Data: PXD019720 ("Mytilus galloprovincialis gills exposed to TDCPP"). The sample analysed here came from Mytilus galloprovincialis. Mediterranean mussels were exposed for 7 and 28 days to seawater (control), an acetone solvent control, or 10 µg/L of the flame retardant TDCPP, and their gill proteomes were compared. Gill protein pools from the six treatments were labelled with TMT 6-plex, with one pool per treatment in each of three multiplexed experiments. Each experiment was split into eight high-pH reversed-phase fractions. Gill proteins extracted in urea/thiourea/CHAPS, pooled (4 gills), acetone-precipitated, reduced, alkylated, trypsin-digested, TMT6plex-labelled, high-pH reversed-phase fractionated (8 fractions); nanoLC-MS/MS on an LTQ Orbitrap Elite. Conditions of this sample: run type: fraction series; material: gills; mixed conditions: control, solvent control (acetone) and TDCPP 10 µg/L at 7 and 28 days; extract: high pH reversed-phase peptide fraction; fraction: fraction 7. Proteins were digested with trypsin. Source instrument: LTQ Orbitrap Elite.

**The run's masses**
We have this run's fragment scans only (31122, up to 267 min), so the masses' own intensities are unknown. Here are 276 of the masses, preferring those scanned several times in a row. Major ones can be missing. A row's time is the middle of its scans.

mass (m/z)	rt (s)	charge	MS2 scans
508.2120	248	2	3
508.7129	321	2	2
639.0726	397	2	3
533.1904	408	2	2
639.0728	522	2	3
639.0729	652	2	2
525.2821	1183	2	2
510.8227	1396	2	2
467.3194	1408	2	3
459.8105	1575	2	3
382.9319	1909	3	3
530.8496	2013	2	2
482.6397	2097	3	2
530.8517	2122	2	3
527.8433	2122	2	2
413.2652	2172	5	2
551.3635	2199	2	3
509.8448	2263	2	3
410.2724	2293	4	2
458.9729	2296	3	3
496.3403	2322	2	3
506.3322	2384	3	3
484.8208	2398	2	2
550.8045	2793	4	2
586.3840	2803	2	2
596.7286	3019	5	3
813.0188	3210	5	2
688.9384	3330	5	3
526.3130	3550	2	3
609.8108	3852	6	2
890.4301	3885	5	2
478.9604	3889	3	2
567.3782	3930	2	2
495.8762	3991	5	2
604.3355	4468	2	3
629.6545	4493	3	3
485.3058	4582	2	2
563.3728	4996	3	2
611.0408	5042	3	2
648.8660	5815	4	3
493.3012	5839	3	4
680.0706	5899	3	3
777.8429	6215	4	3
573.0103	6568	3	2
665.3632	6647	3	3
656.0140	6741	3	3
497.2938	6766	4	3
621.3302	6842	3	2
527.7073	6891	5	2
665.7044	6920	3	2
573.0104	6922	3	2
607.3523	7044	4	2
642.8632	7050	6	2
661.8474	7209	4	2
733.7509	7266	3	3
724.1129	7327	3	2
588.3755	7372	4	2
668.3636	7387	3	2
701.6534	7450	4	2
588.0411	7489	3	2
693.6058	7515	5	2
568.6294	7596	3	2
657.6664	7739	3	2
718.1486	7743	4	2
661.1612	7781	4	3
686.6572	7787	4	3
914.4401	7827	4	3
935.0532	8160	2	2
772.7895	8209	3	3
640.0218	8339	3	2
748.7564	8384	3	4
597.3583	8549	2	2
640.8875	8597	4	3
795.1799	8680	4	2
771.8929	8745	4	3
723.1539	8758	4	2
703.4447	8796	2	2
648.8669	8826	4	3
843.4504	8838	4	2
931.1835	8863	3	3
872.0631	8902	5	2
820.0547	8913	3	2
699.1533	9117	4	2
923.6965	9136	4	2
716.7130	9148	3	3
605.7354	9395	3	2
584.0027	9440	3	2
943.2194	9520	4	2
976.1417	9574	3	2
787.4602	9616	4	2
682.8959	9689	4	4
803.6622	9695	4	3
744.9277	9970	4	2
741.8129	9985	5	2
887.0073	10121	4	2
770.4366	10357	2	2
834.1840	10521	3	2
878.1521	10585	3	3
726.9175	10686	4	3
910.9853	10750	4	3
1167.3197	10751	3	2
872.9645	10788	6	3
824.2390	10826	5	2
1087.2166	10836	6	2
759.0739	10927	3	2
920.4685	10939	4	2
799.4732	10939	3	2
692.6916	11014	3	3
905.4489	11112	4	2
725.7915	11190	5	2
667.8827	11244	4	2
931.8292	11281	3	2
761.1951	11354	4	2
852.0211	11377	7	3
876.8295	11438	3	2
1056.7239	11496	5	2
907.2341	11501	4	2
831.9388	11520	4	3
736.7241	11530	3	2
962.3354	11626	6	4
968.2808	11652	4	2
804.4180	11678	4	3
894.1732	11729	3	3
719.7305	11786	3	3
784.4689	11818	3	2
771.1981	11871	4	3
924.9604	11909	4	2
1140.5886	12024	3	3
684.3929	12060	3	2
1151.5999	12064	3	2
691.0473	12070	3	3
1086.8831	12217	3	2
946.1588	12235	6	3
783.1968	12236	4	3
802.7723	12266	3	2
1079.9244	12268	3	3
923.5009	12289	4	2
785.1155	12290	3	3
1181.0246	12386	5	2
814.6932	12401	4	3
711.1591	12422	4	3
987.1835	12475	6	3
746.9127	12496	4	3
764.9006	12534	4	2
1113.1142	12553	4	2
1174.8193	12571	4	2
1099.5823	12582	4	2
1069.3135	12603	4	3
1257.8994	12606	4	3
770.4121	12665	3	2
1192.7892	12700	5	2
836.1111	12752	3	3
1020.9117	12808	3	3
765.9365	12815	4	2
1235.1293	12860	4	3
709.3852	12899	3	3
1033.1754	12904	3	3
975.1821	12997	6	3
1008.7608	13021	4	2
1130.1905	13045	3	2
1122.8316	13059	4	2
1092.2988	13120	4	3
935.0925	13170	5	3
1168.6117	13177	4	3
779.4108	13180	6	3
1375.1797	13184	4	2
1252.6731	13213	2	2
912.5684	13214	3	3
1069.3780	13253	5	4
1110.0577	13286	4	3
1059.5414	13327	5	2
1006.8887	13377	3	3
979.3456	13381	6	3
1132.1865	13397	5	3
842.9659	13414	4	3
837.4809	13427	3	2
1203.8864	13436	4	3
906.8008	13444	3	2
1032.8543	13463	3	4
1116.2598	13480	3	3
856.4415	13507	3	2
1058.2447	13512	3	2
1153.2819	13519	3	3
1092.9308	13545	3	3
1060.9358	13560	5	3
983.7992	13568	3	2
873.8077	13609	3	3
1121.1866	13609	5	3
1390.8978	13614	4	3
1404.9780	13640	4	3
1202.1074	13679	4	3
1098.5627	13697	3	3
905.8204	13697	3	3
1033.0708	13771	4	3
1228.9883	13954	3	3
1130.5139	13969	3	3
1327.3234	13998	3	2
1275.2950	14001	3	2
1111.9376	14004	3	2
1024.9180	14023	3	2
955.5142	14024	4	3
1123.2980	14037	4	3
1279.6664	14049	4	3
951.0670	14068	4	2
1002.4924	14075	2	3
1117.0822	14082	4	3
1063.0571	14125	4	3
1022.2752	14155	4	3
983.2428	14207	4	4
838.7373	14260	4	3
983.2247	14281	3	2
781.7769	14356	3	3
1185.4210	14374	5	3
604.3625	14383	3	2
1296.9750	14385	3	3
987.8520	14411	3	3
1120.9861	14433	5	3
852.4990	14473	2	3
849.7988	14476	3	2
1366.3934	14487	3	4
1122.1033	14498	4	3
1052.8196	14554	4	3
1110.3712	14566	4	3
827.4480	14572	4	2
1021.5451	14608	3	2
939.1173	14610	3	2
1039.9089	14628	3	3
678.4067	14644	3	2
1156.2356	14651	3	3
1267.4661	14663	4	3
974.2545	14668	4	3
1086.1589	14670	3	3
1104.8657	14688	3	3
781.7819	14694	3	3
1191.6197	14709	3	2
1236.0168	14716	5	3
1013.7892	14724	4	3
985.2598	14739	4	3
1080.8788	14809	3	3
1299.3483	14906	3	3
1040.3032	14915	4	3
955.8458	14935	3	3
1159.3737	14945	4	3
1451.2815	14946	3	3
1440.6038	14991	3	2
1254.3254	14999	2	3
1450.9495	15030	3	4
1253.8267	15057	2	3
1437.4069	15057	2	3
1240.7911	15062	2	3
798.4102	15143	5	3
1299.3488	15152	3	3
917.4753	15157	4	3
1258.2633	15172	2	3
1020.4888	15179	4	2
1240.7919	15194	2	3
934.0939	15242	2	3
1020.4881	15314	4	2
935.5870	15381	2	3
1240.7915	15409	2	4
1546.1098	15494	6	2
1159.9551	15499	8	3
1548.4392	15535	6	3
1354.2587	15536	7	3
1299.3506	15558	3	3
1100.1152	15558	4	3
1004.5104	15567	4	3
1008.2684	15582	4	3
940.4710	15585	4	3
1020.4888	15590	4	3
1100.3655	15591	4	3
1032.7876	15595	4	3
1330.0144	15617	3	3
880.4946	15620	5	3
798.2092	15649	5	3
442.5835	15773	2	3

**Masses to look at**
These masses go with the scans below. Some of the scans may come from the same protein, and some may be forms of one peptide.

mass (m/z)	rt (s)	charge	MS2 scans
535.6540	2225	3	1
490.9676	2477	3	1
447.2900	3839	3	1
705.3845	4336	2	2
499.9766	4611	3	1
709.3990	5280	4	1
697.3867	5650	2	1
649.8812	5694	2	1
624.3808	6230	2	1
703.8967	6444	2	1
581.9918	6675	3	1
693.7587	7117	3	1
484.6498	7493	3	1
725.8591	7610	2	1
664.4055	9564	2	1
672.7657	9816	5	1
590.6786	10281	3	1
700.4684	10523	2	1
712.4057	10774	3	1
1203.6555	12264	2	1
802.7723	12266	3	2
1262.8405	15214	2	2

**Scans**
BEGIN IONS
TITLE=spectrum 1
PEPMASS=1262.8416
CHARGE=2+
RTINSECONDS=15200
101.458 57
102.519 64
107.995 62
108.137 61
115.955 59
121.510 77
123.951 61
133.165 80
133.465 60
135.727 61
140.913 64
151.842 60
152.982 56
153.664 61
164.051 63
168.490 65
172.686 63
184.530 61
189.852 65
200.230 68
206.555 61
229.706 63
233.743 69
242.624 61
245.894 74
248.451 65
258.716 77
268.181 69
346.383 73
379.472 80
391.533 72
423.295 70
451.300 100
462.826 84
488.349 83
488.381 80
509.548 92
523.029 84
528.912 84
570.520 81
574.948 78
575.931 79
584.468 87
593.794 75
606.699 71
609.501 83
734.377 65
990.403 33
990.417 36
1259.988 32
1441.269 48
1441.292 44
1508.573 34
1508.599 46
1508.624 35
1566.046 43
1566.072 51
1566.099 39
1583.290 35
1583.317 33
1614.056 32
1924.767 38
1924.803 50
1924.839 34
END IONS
Shortlist: not identified

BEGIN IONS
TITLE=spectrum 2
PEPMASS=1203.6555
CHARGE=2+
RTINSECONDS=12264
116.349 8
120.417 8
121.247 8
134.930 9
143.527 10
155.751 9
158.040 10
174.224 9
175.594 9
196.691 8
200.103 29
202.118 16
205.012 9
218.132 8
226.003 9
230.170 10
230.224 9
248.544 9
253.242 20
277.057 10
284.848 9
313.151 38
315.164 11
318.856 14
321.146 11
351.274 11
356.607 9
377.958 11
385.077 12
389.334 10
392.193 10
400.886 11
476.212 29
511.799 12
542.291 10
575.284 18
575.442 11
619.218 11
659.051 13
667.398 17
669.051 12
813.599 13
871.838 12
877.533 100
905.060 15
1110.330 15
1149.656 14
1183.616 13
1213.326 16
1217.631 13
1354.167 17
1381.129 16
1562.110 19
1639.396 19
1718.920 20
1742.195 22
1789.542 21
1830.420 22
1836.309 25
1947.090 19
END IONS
Shortlist:
1. [Acetyl]-AAQYVASAGLTAVFHPIGYAK[TMT6plex] | 0.90
Marked peaks: {"cleaved tag": 230.170, "b3+": 313.151, "b4+": 476.212, "b5+": 575.284, "y4+": 667.398, "y6+": 877.533}

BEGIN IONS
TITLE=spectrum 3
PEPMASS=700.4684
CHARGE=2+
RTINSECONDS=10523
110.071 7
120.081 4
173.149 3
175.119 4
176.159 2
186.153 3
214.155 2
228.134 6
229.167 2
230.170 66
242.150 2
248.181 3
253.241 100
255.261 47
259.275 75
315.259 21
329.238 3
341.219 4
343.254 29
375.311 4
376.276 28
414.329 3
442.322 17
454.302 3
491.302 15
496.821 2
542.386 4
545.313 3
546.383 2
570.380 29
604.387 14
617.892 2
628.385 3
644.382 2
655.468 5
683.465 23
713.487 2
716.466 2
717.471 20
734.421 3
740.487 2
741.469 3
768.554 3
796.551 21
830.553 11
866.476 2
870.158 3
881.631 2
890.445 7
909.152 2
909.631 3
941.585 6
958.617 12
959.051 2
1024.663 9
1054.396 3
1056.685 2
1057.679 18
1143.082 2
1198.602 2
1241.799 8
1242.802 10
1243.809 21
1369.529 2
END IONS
Shortlist:
1. [TMT6plex]-IVQILLDK[TMT6plex] | 0.80
2. [TMT6plex]-IVQLLIDK[TMT6plex] | 0.05
3. [TMT6plex]-IVQLLLDK[TMT6plex] | 0.05
4. [TMT6plex]-LVQLLIDK[TMT6plex] | 0.05
Marked peaks, taking the likeliest candidate: {"cleaved tag": 230.170, "a1+": 315.259, "int(VQI)": 341.219, "b1+": 343.254, "y1+": 376.276, "a2+": 414.329, "b2+": 442.322, "int(VQIL)": 454.302, "y2+": 491.302, "a3+": 542.386, "b3+": 570.380, "y3+": 604.387, "a4+": 655.468, "b4+": 683.465, "y4+": 717.471, "a5+": 768.554, "b5+": 796.551, "y5+": 830.553, "b6+": 909.631, "y6-NH3+": 941.585, "y6+": 958.617, "b7+": 1024.663, "y7+": 1057.679}

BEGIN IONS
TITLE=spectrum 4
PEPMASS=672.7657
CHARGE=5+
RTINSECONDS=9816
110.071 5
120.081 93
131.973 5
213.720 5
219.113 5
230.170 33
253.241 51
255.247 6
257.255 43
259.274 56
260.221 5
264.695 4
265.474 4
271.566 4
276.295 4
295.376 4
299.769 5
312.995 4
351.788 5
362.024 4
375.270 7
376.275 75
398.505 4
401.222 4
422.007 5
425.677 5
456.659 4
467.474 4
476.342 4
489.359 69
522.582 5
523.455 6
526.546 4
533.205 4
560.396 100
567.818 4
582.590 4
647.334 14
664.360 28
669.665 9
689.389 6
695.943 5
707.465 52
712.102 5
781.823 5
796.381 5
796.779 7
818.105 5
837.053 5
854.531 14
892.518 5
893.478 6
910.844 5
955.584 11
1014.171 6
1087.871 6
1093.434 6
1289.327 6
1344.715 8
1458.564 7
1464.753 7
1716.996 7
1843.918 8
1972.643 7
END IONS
Shortlist:
1. [TMT6plex]-YRDPNERPGDFDNK[TMT6plex]LETFFALK[TMT6plex] | 0.90
Marked peaks: {"immonium F": 120.081, "int(FA)": 219.113, "cleaved tag": 230.170, "y1+": 376.275, "y2+": 489.359, "y3+": 560.396, "b3-NH3+": 647.334, "b3+": 664.360, "y4+": 707.465, "y5+": 854.531, "y11++": 892.518, "y6+": 955.584}

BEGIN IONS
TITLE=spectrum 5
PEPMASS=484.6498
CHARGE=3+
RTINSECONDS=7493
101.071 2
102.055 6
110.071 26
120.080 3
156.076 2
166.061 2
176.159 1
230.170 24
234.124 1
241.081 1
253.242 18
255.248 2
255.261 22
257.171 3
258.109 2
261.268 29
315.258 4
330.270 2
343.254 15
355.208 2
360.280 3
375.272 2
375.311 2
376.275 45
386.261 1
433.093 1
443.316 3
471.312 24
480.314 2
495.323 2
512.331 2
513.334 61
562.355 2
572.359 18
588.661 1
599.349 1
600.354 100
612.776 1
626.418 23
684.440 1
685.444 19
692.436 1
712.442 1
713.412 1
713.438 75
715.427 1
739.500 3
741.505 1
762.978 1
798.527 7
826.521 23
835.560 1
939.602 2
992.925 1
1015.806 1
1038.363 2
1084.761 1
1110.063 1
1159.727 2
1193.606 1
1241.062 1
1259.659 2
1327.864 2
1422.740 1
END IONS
Shortlist:
1. [TMT6plex]-LQELIIHK[TMT6plex] | 0.99
Marked peaks: {"immonium Q": 101.071, "immonium E": 102.055, "immonium H": 110.071, "cleaved tag": 230.170, "y2++": 257.171, "int(QE)": 258.109, "a1+": 315.258, "b1+": 343.254, "y1+": 376.275, "a2+": 443.316, "b2+": 471.312, "y2-H2O+": 495.323, "y2+": 513.334, "a3+": 572.359, "b3+": 600.354, "y3+": 626.418, "a4+": 685.444, "b4+": 713.438, "y4+": 739.500, "a5+": 798.527, "b5+": 826.521, "y5-NH3+": 835.560, "b6+": 939.602}

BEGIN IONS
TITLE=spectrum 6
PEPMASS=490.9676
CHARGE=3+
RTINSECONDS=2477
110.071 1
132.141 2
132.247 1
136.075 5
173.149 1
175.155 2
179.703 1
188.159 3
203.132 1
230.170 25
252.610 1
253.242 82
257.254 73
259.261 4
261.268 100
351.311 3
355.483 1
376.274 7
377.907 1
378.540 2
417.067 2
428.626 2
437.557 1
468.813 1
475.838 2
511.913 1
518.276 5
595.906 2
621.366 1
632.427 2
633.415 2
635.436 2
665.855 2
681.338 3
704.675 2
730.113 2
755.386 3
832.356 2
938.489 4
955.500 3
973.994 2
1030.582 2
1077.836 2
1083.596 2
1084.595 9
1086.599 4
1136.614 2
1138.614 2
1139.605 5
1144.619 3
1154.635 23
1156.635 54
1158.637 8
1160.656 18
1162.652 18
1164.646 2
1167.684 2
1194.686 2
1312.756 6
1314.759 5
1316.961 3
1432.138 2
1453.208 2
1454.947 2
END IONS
Shortlist:
1. [TMT6plex]-GSGSYGK[TMT6plex]K[TMT6plex] | 0.90
Marked peaks: {"immonium Y": 136.075, "cleaved tag": 230.170, "y1+": 376.274, "b4+": 518.276, "b5+": 681.338, "y7-NH3+": 1167.684}

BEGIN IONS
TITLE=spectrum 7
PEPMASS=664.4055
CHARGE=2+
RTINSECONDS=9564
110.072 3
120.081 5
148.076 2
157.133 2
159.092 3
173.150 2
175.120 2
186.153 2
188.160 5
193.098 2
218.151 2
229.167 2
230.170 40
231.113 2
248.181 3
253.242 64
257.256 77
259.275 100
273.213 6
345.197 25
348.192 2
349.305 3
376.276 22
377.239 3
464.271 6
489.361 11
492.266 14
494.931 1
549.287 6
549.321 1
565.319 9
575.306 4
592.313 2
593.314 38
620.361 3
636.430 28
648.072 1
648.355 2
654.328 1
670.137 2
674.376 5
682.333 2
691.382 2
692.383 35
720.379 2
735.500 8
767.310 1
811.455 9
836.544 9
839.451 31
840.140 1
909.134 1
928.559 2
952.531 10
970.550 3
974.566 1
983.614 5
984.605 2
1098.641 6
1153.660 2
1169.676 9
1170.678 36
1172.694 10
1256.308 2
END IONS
Shortlist:
1. [TMT6plex]-DFTVFIK[TMT6plex] | 0.99
Marked peaks: {"immonium F": 120.081, "cleaved tag": 230.170, "b1+": 345.197, "int(FTV)": 348.192, "y1+": 376.276, "a2+": 464.271, "y2+": 489.361, "b2+": 492.266, "a3+": 565.319, "b3-H2O+": 575.306, "b3+": 593.314, "y3+": 636.430, "b4-H2O+": 674.376, "b4+": 692.383, "y4+": 735.500, "a5+": 811.455, "y5+": 836.544, "b5+": 839.451, "b6+": 952.531, "y6+": 983.614}

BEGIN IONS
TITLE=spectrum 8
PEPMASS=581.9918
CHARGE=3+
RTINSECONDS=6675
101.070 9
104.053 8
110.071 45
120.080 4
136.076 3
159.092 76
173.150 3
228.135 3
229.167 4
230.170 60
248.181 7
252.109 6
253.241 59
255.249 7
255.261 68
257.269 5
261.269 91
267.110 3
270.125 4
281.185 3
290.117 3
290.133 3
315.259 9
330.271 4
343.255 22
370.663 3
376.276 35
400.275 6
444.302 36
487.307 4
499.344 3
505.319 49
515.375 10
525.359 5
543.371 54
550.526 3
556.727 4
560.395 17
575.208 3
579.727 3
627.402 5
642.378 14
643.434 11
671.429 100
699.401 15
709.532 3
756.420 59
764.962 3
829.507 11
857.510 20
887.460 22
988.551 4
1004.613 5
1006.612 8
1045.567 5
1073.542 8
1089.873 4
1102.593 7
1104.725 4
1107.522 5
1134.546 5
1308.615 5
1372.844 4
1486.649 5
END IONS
Shortlist:
1. [TMT6plex]-ITVQWMGGHEK[TMT6plex] | 0.99
Marked peaks: {"immonium Q": 101.070, "immonium M": 104.053, "immonium H": 110.071, "immonium W": 159.092, "int(VQ)": 228.135, "cleaved tag": 230.170, "int(GGH)": 252.109, "int(HE)": 267.110, "a1+": 315.259, "b1+": 343.255, "y1+": 376.276, "b2+": 444.302, "y2-H2O+": 487.307, "y2+": 505.319, "a3+": 515.375, "b3-H2O+": 525.359, "b3+": 543.371, "y3+": 642.378, "a4+": 643.434, "b4+": 671.429, "y4+": 699.401, "y5+": 756.420, "b5+": 857.510, "y6+": 887.460, "b6+": 988.551, "b7+": 1045.567, "y7+": 1073.542, "b8+": 1102.593}

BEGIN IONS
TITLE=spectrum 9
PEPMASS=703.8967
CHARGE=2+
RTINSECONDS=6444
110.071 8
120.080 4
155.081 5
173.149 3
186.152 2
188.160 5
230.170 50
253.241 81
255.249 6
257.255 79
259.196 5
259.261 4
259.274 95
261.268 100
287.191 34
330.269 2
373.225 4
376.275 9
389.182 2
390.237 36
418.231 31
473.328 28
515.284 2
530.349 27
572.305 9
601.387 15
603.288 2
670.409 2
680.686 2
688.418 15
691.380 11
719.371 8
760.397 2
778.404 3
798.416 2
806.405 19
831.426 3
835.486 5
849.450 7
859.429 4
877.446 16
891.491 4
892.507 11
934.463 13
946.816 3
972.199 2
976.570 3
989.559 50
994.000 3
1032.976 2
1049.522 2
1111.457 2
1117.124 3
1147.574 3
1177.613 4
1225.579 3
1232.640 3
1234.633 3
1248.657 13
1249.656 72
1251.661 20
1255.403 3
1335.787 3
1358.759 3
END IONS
Shortlist:
1. [TMT6plex]-GMPGFSAGPK[TMT6plex] | 0.99
Marked peaks: {"immonium F": 120.080, "cleaved tag": 230.170, "a1+": 259.196, "b1+": 287.191, "y1+": 376.275, "int(PGFS)": 389.182, "a2+": 390.237, "b2+": 418.231, "y2+": 473.328, "b3+": 515.284, "y3+": 530.349, "b4+": 572.305, "y4+": 601.387, "y5-H2O+": 670.409, "y5+": 688.418, "a5+": 691.380, "b5+": 719.371, "b6+": 806.405, "y6+": 835.486, "a7+": 849.450, "b7-H2O+": 859.429, "b7+": 877.446, "y7+": 892.507, "b8+": 934.463, "y8+": 989.559}

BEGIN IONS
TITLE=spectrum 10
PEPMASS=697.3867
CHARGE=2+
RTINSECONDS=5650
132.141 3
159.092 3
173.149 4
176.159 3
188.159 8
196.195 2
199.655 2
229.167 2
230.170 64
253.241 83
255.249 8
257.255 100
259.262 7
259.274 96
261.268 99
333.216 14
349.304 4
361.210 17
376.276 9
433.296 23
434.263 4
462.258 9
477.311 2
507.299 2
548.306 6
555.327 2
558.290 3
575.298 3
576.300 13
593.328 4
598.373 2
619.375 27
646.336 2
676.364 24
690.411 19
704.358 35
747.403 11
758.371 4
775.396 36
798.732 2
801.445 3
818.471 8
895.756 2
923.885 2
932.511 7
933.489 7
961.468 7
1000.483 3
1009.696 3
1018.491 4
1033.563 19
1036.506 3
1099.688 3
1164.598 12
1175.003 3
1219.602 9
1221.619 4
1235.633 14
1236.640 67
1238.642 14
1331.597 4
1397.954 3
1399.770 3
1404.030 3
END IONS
Shortlist:
1. [TMT6plex]-MTNQAWGK[TMT6plex] | 0.99
Marked peaks: {"immonium W": 159.092, "cleaved tag": 230.170, "a1+": 333.216, "b1+": 361.210, "y1+": 376.276, "y2+": 433.296, "a2+": 434.263, "b2+": 462.258, "a3+": 548.306, "b3-H2O+": 558.290, "b3+": 576.300, "y3+": 619.375, "a4+": 676.364, "y4+": 690.411, "b4+": 704.358, "a5+": 747.403, "b5-NH3+": 758.371, "b5+": 775.396, "y5-NH3+": 801.445, "y5+": 818.471, "y6+": 932.511, "b6+": 961.468, "b7-H2O+": 1000.483, "b7+": 1018.491, "y7+": 1033.563}

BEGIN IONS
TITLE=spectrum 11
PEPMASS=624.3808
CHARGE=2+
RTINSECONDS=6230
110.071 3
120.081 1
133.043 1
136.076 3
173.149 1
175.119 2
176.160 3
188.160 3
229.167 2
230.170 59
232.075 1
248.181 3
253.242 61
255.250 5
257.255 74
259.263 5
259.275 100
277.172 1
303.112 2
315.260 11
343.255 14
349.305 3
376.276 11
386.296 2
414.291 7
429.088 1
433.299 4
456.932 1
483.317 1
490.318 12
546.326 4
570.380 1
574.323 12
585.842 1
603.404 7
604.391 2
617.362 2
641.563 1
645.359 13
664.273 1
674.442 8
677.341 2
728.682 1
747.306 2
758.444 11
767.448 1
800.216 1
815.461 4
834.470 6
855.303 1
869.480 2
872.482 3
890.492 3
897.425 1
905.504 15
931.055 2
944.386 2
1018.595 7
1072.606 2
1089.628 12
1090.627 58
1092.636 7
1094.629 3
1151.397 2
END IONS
Shortlist:
1. [TMT6plex]-LAC[Carbamidomethyl]ALGGK[TMT6plex] | 0.99
Marked peaks: {"immonium C(cam)": 133.043, "cleaved tag": 230.170, "int(AC[Carbamidomethyl]A)": 303.112, "a1+": 315.260, "b1+": 343.255, "y1+": 376.276, "a2+": 386.296, "b2+": 414.291, "y2+": 433.299, "y3+": 490.318, "a3+": 546.326, "b3+": 574.323, "y4+": 603.404, "a4+": 617.362, "b4+": 645.359, "y5+": 674.442, "b5+": 758.444, "b6+": 815.461, "y6+": 834.470, "b7+": 872.482, "y7+": 905.504}

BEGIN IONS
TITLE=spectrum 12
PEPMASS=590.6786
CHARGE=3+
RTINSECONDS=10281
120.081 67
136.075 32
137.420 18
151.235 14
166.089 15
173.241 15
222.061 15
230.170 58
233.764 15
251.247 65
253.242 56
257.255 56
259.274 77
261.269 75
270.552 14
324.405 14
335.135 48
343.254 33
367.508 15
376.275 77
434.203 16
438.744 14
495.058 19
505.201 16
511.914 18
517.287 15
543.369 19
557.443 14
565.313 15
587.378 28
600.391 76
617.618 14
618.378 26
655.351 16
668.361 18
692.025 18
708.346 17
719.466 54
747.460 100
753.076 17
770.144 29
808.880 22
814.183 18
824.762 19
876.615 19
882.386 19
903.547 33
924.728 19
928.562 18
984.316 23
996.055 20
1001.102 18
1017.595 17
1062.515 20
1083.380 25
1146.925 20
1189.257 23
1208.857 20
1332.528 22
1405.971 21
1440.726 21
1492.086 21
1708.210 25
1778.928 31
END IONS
Shortlist:
1. [TMT6plex]-ILSGFVGNYVDK[TMT6plex] | 0.99
Marked peaks: {"immonium F": 120.081, "immonium Y": 136.075, "cleaved tag": 230.170, "int(GNY)": 335.135, "b1+": 343.254, "y1+": 376.275, "int(VGNY)": 434.203, "b3+": 543.369, "b4+": 600.391, "a5+": 719.466, "b5+": 747.460, "b7+": 903.547, "b8+": 1017.595}

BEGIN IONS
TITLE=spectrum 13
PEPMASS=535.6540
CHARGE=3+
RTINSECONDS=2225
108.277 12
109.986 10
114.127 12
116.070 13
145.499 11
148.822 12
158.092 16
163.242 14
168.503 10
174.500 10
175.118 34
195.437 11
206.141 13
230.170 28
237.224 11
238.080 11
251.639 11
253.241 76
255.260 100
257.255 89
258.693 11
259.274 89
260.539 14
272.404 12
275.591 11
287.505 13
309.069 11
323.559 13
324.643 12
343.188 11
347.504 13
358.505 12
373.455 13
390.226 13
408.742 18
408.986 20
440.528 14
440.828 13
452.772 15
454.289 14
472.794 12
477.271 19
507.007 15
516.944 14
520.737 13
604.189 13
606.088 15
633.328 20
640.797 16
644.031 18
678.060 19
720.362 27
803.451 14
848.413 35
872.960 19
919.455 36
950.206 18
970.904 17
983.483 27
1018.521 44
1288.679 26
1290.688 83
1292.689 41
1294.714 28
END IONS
Shortlist:
1. [TMT6plex]-K[TMT6plex]VAQSSTGGVGR | 0.90
Marked peaks: {"y1-NH3+": 158.092, "y1+": 175.118, "cleaved tag": 230.170, "y7+": 633.328, "y8+": 720.362, "y9+": 848.413, "y10+": 919.455, "y11+": 1018.521}

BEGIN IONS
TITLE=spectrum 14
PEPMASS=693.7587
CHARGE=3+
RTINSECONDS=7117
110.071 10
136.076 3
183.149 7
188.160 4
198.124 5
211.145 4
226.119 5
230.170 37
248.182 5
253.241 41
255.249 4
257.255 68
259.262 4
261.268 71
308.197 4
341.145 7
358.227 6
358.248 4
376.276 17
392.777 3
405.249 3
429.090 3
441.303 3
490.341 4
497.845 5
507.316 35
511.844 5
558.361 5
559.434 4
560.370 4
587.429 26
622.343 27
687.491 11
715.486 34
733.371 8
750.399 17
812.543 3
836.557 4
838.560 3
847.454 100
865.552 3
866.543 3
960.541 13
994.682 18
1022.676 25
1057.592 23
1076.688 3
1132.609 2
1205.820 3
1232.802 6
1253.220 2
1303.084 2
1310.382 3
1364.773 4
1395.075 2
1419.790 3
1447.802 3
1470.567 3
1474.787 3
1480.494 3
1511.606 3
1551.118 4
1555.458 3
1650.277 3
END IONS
Shortlist:
1. [TMT6plex]-K[TMT6plex]QPPLPLPQDMK[TMT6plex] | 0.99
Marked peaks: {"int(PL-CO)": 183.149, "int(QP-CO)": 198.124, "int(PL)": 211.145, "int(QP)": 226.119, "cleaved tag": 230.170, "int(PPL)": 308.197, "int(PQD)": 341.145, "b2++": 358.248, "y1+": 376.276, "int(PPLP)": 405.249, "y2+": 507.316, "b5++": 511.844, "a1+": 559.434, "b6++": 560.370, "b1+": 587.429, "y3+": 622.343, "a2+": 687.491, "b2+": 715.486, "y4-NH3+": 733.371, "y4+": 750.399, "b3+": 812.543, "y5+": 847.454, "y6+": 960.541, "a5+": 994.682, "b5+": 1022.676, "y7+": 1057.592, "b7+": 1232.802, "y10+": 1364.773}

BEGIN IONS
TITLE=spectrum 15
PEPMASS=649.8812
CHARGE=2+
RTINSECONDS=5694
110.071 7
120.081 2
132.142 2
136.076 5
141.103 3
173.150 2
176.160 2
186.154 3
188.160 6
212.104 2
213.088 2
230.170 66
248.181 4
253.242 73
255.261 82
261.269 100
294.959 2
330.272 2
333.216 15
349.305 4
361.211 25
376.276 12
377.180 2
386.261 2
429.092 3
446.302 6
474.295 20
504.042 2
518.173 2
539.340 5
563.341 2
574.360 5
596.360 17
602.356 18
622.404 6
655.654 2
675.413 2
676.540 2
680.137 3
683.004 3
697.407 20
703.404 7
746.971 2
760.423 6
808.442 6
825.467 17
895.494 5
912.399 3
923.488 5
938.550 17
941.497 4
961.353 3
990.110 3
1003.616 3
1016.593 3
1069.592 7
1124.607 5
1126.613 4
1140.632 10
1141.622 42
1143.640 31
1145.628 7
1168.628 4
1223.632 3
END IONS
Shortlist:
1. [TMT6plex]-MLQTGYK[TMT6plex] | 0.99
Marked peaks: {"immonium Y": 136.076, "cleaved tag": 230.170, "a1+": 333.216, "b1+": 361.211, "y1+": 376.276, "a2+": 446.302, "b2+": 474.295, "y2+": 539.340, "a3+": 574.360, "y3+": 596.360, "b3+": 602.356, "y4+": 697.407, "b4+": 703.404, "b5+": 760.423, "y5-NH3+": 808.442, "y5+": 825.467, "a6+": 895.494, "b6+": 923.488, "y6+": 938.550}

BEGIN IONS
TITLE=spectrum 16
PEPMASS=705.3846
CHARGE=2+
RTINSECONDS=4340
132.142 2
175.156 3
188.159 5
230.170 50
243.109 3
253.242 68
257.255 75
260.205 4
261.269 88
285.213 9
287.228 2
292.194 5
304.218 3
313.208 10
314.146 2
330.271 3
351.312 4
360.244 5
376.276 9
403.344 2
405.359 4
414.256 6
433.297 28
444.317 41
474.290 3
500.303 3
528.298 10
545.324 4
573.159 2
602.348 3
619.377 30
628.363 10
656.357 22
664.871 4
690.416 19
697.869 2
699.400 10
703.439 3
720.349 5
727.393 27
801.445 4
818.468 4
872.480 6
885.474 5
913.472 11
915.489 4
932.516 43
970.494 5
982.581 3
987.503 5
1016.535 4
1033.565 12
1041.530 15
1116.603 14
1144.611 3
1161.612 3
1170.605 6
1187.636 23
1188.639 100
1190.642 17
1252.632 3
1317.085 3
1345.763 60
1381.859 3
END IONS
Relative to scan 10, this peptide measures about 16.00 Da heavier. Recurring here: that scan's y1+, y2+, y3+, y4+, y5+, y6+ and y7+. Moved by the same mass: scan 10's b4+ to 720.349.
Shortlist:
1. [TMT6plex]-M[Oxidation]TNQAWGK[TMT6plex] | 0.99
Marked peaks: {"cleaved tag": 230.170, "y1+": 376.276, "b2-CH4SO+": 414.256, "y2+": 433.297, "b3-CH4SO+": 528.298, "y3-NH3+": 602.348, "y3+": 619.377, "b4-CH4SO+": 656.357, "y4+": 690.416, "b4+": 720.349, "b5-CH4SO+": 727.393, "y5-NH3+": 801.445, "y5+": 818.468, "b6-CH4SO+": 913.472, "y6-NH3+": 915.489, "y6+": 932.516, "b7-CH4SO+": 970.494, "y7-NH3+": 1016.535, "y7+": 1033.565}

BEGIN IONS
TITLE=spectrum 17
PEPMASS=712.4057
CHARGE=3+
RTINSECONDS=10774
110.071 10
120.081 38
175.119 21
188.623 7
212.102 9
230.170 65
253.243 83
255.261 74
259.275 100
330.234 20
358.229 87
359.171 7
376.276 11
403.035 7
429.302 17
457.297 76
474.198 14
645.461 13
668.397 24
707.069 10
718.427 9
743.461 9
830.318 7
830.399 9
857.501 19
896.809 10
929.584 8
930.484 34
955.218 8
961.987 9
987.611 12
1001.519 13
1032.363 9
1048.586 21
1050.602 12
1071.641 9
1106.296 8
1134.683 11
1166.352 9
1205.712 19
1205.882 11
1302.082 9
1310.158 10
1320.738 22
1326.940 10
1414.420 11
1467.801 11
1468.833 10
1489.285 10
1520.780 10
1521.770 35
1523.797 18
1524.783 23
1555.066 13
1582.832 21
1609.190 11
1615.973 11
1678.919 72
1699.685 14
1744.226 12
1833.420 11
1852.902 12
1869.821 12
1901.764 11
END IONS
Shortlist:
1. [TMT6plex]-QVPNFDAFLNDLK[TMT6plex]R | 0.99
Marked peaks: {"immonium F": 120.081, "y1+": 175.119, "cleaved tag": 230.170, "a1+": 330.234, "b1+": 358.229, "int(PNF)": 359.171, "a2+": 429.302, "b2+": 457.297, "int(PNFD)": 474.198, "y3+": 645.461, "b4+": 668.397, "y4-NH3+": 743.461, "y5-NH3+": 857.501, "b6+": 930.484, "y6+": 987.611, "b7+": 1001.519, "y7+": 1134.683, "y8+": 1205.712, "y9+": 1320.738, "y10+": 1467.801, "y12+": 1678.919}

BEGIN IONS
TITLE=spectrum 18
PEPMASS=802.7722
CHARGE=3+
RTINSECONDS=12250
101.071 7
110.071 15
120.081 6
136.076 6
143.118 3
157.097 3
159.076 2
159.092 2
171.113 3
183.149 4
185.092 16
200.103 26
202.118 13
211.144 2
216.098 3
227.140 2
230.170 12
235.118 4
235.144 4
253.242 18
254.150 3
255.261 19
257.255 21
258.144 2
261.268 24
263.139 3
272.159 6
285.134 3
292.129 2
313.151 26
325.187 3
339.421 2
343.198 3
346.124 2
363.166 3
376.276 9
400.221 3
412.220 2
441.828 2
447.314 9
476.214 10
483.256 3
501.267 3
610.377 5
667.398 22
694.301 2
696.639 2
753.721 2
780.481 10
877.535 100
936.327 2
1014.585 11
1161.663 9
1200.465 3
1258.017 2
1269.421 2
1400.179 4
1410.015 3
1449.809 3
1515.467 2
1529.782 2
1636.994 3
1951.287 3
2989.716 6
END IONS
The same neutral mass as scan 2, in a different charge state and at about the same time. Shared peaks include that scan's b3+, b4+, y4+ and y6+.
Shortlist:
1. [Acetyl]-AAQYVASAGLTAVFHPIGYAK[TMT6plex] | 0.99
Marked peaks: {"immonium Q": 101.071, "immonium H": 110.071, "immonium F": 120.081, "immonium Y": 136.076, "int(VA-CO)": 143.118, "a2+": 157.097, "int(AS)": 159.076, "int(VA)": 171.113, "int(PI-CO)": 183.149, "b2+": 185.092, "int(AQ)": 200.103, "int(PI)": 211.144, "int(SAG)": 216.098, "cleaved tag": 230.170, "int(HP)": 235.118, "int(YV-CO)": 235.144, "int(GLT-H2O)": 254.150, "int(VAS)": 258.144, "int(YV)": 263.139, "int(GLT)": 272.159, "int(FH)": 285.134, "int(QY)": 292.129, "b3+": 313.151, "int(AGLT)": 343.198, "int(AQY)": 363.166, "y1+": 376.276, "y2+": 447.314, "b4+": 476.214, "y3+": 610.377, "y4+": 667.398, "y5+": 780.481, "y6+": 877.535, "y7+": 1014.585, "y8+": 1161.663, "b15+": 1529.782}

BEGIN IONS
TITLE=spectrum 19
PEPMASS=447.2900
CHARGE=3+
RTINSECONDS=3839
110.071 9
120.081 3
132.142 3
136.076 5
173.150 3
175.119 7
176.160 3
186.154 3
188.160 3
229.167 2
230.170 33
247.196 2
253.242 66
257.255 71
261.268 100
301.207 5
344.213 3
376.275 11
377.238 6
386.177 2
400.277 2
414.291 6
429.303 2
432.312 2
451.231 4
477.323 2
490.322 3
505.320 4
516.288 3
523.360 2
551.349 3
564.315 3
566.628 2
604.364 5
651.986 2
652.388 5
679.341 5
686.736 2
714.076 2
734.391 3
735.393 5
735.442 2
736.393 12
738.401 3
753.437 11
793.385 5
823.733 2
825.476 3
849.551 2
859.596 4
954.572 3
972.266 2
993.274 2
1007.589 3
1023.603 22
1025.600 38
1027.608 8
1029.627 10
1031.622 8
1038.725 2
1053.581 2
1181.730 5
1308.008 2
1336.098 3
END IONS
Shortlist: none found

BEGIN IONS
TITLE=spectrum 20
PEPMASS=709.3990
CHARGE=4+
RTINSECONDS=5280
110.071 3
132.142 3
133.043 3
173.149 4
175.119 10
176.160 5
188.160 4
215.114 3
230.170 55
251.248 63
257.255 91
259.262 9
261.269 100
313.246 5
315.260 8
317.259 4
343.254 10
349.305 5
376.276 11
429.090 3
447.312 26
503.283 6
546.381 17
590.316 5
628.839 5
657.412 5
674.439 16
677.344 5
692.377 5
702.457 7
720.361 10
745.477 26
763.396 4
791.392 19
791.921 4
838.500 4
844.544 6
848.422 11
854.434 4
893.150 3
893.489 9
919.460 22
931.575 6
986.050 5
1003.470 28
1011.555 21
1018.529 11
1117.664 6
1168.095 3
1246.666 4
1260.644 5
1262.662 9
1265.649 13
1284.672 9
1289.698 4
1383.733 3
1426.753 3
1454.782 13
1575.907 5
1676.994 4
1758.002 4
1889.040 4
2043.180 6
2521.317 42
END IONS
Relative to scan 13, this peptide measures about 1229.63 Da heavier. The peaks in common include scan 13's y1+, y8+, y9+, y10+ and y11+.
Shortlist:
1. [TMT6plex]-IC[Carbamidomethyl]SSNPDVK[TMT6plex]K[TMT6plex]VAQSSTGGVGR | 0.99
Marked peaks: {"immonium C(cam)": 133.043, "y1+": 175.119, "y2-NH3+": 215.114, "cleaved tag": 230.170, "a1+": 315.260, "b1+": 343.254, "b2+": 503.283, "b3+": 590.316, "b4+": 677.344, "y8+": 720.361, "a5+": 763.396, "b5+": 791.392, "y9+": 848.422, "y10+": 919.460, "b7+": 1003.470, "y11+": 1018.529, "y20++": 1246.666}

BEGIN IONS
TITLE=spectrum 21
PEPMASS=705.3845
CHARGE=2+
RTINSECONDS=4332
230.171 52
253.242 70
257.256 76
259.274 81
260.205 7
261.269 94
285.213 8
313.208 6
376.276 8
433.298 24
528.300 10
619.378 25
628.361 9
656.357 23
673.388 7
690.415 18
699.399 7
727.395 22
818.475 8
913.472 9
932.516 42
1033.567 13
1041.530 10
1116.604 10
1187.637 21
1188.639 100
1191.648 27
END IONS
Same precursor as scan 16 and at about the same time. Shared peaks include that scan's y1+, y2+, y3+, y4+, y5+, y6+ and y7+.
Shortlist:
1. [TMT6plex]-M[Oxidation]TNQAWGK[TMT6plex] | 0.99
Marked peaks: {"cleaved tag": 230.171, "y1+": 376.276, "y2+": 433.298, "b3-CH4SO+": 528.300, "y3+": 619.378, "b4-CH4SO+": 656.357, "y4-NH3+": 673.388, "y4+": 690.415, "b5-CH4SO+": 727.395, "y5+": 818.475, "b6-CH4SO+": 913.472, "y6+": 932.516, "y7+": 1033.567}

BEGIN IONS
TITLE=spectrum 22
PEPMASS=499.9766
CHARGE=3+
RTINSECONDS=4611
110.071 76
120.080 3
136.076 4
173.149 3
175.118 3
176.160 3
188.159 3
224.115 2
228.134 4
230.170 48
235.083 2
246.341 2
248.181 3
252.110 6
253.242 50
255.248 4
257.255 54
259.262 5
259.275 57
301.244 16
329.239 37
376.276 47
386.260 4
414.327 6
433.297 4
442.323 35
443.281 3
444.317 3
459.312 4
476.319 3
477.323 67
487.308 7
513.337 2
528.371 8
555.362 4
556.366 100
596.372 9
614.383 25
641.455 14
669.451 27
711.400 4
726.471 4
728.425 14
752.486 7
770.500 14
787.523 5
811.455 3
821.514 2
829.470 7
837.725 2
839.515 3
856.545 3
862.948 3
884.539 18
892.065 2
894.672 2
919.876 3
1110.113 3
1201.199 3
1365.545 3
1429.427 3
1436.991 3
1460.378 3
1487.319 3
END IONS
Shortlist:
1. [TMT6plex]-VINITNHTK[TMT6plex] | 0.99
Marked peaks: {"immonium H": 110.071, "int(NH-CO)": 224.115, "int(IN)": 228.134, "cleaved tag": 230.170, "int(NH)": 252.110, "a1+": 301.244, "b1+": 329.239, "y1+": 376.276, "a2+": 414.327, "b2+": 442.323, "y2-H2O+": 459.312, "y2+": 477.323, "a3+": 528.371, "b3+": 556.366, "y3-H2O+": 596.372, "y3+": 614.383, "a4+": 641.455, "b4+": 669.451, "y4-NH3+": 711.400, "y4+": 728.425, "b5-H2O+": 752.486, "b5+": 770.500, "y5-H2O+": 811.455, "y5+": 829.470, "a6+": 856.545, "b6+": 884.539}

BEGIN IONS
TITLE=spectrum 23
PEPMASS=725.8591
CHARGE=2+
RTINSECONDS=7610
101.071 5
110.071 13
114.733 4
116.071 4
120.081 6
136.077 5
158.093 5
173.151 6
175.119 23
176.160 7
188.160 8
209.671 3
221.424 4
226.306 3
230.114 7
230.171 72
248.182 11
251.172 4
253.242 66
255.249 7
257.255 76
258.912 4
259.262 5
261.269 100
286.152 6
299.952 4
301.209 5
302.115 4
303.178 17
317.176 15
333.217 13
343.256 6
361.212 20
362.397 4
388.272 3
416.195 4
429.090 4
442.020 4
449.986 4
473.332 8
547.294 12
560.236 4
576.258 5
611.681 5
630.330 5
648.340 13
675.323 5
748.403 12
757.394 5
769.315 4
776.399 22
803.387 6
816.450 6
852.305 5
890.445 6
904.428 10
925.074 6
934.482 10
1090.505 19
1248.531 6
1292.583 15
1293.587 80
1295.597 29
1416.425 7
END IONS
Shortlist:
1. [TMT6plex]-MWTQWGEQR | 0.99
Marked peaks: {"immonium Q": 101.071, "y1-NH3+": 158.093, "y1+": 175.119, "cleaved tag": 230.171, "y2-NH3+": 286.152, "y2+": 303.178, "a1+": 333.217, "b1+": 361.212, "int(WTQ)": 416.195, "b2+": 547.294, "b3-H2O+": 630.330, "b3+": 648.340, "y5+": 675.323, "a4+": 748.403, "b4+": 776.399, "y6+": 803.387, "y7+": 904.428, "y8+": 1090.505}

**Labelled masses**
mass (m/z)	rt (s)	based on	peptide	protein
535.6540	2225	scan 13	[TMT6plex]-K[TMT6plex]VAQSSTGGVGR	Tubulin polymerization-promoting protein family member 3 (A0A8B6EIH5)
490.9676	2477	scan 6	[TMT6plex]-GSGSYGK[TMT6plex]K[TMT6plex]	Tubulin polymerization-promoting protein family member 3 (A0A8B6EIH5)
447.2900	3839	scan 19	no label	-
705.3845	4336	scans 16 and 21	[TMT6plex]-M[Oxidation]TNQAWGK[TMT6plex]	Tubulin polymerization-promoting protein family member 3 (A0A8B6EIH5)
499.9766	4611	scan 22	[TMT6plex]-VINITNHTK[TMT6plex]	MSP domain-containing protein (A0A8B6GKV7)
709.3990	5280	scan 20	[TMT6plex]-IC[Carbamidomethyl]SSNPDVK[TMT6plex]K[TMT6plex]VAQSSTGGVGR	Tubulin polymerization-promoting protein family member 3 (A0A8B6EIH5)
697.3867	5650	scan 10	[TMT6plex]-MTNQAWGK[TMT6plex]	Tubulin polymerization-promoting protein family member 3 (A0A8B6EIH5)
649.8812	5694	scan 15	[TMT6plex]-MLQTGYK[TMT6plex]	Adenylate/nucleoside-diphosphate kinase (A0A8B6FU46)
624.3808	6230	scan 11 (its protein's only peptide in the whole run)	[TMT6plex]-LAC[Carbamidomethyl]ALGGK[TMT6plex]	Importin-5 (A0A8B6ET20) (rests on one peptide)
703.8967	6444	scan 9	[TMT6plex]-GMPGFSAGPK[TMT6plex]	Isovaleryl-CoA dehydrogenase, mitochondrial (A0A8B6BRE1)
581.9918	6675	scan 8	[TMT6plex]-ITVQWMGGHEK[TMT6plex]	MSP domain-containing protein (A0A8B6GKV7)
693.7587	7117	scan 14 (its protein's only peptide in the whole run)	[TMT6plex]-K[TMT6plex]QPPLPLPQDMK[TMT6plex]	Xaa-Pro dipeptidase (A0A8B6H1I8) (rests on one peptide)
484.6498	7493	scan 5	[TMT6plex]-LQELIIHK[TMT6plex]	Adenylate/nucleoside-diphosphate kinase (A0A8B6FU46)
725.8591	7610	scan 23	[TMT6plex]-MWTQWGEQR	ER-derived vesicles protein (A0A8B6DHY5)
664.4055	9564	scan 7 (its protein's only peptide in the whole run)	[TMT6plex]-DFTVFIK[TMT6plex]	P2X purinoceptor 4 (A0A8B6FNM2) (rests on one peptide)
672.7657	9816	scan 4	[TMT6plex]-YRDPNERPGDFDNK[TMT6plex]LETFFALK[TMT6plex]	Adenylate/nucleoside-diphosphate kinase (A0A8B6FU46)
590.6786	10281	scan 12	[TMT6plex]-ILSGFVGNYVDK[TMT6plex]	Mitochondrial carrier (A0A8B6CZS1)
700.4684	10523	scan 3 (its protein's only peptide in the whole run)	[TMT6plex]-IVQILLDK[TMT6plex] (I or L uncertain)	a variant or close relative of CARD domain-containing protein (A0A8B6DBV6) (rests on one peptide)
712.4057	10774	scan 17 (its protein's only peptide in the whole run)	[TMT6plex]-QVPNFDAFLNDLK[TMT6plex]R	Doublecortin domain-containing protein (A0A8B6D304) (rests on one peptide)
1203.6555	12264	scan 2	[Acetyl]-AAQYVASAGLTAVFHPIGYAK[TMT6plex]	Mitochondrial carrier (A0A8B6CZS1)
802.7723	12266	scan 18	[Acetyl]-AAQYVASAGLTAVFHPIGYAK[TMT6plex]	Mitochondrial carrier (A0A8B6CZS1)
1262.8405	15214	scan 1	no label	-

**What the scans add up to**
- Scans 2, 12 and 18: 2 peptides of Mitochondrial carrier (MGAL_10B090747, A0A8B6CZS1). These scans cover residues 2-22 and 77-88 of its 303 residues.
- Scans 4, 5 and 15: 3 peptides of Adenylate/nucleoside-diphosphate kinase (MGAL_10B006334, A0A8B6FU46). These scans cover residues 467-474, 798-804 and 1341-1362 of its 1372 residues.
- Scans 6, 10, 13, 16, 20 and 21: 4 peptides of Tubulin polymerization-promoting protein family member 3 (MGAL_10B070910, A0A8B6EIH5). These scans cover residues 31-38, 110-130 and 172-179 of its 179 residues.
- Scans 8 and 22: 2 peptides of MSP domain-containing protein (MGAL_10B081579, A0A8B6GKV7). These scans cover residues 568-576 and 579-589 of its 1410 residues.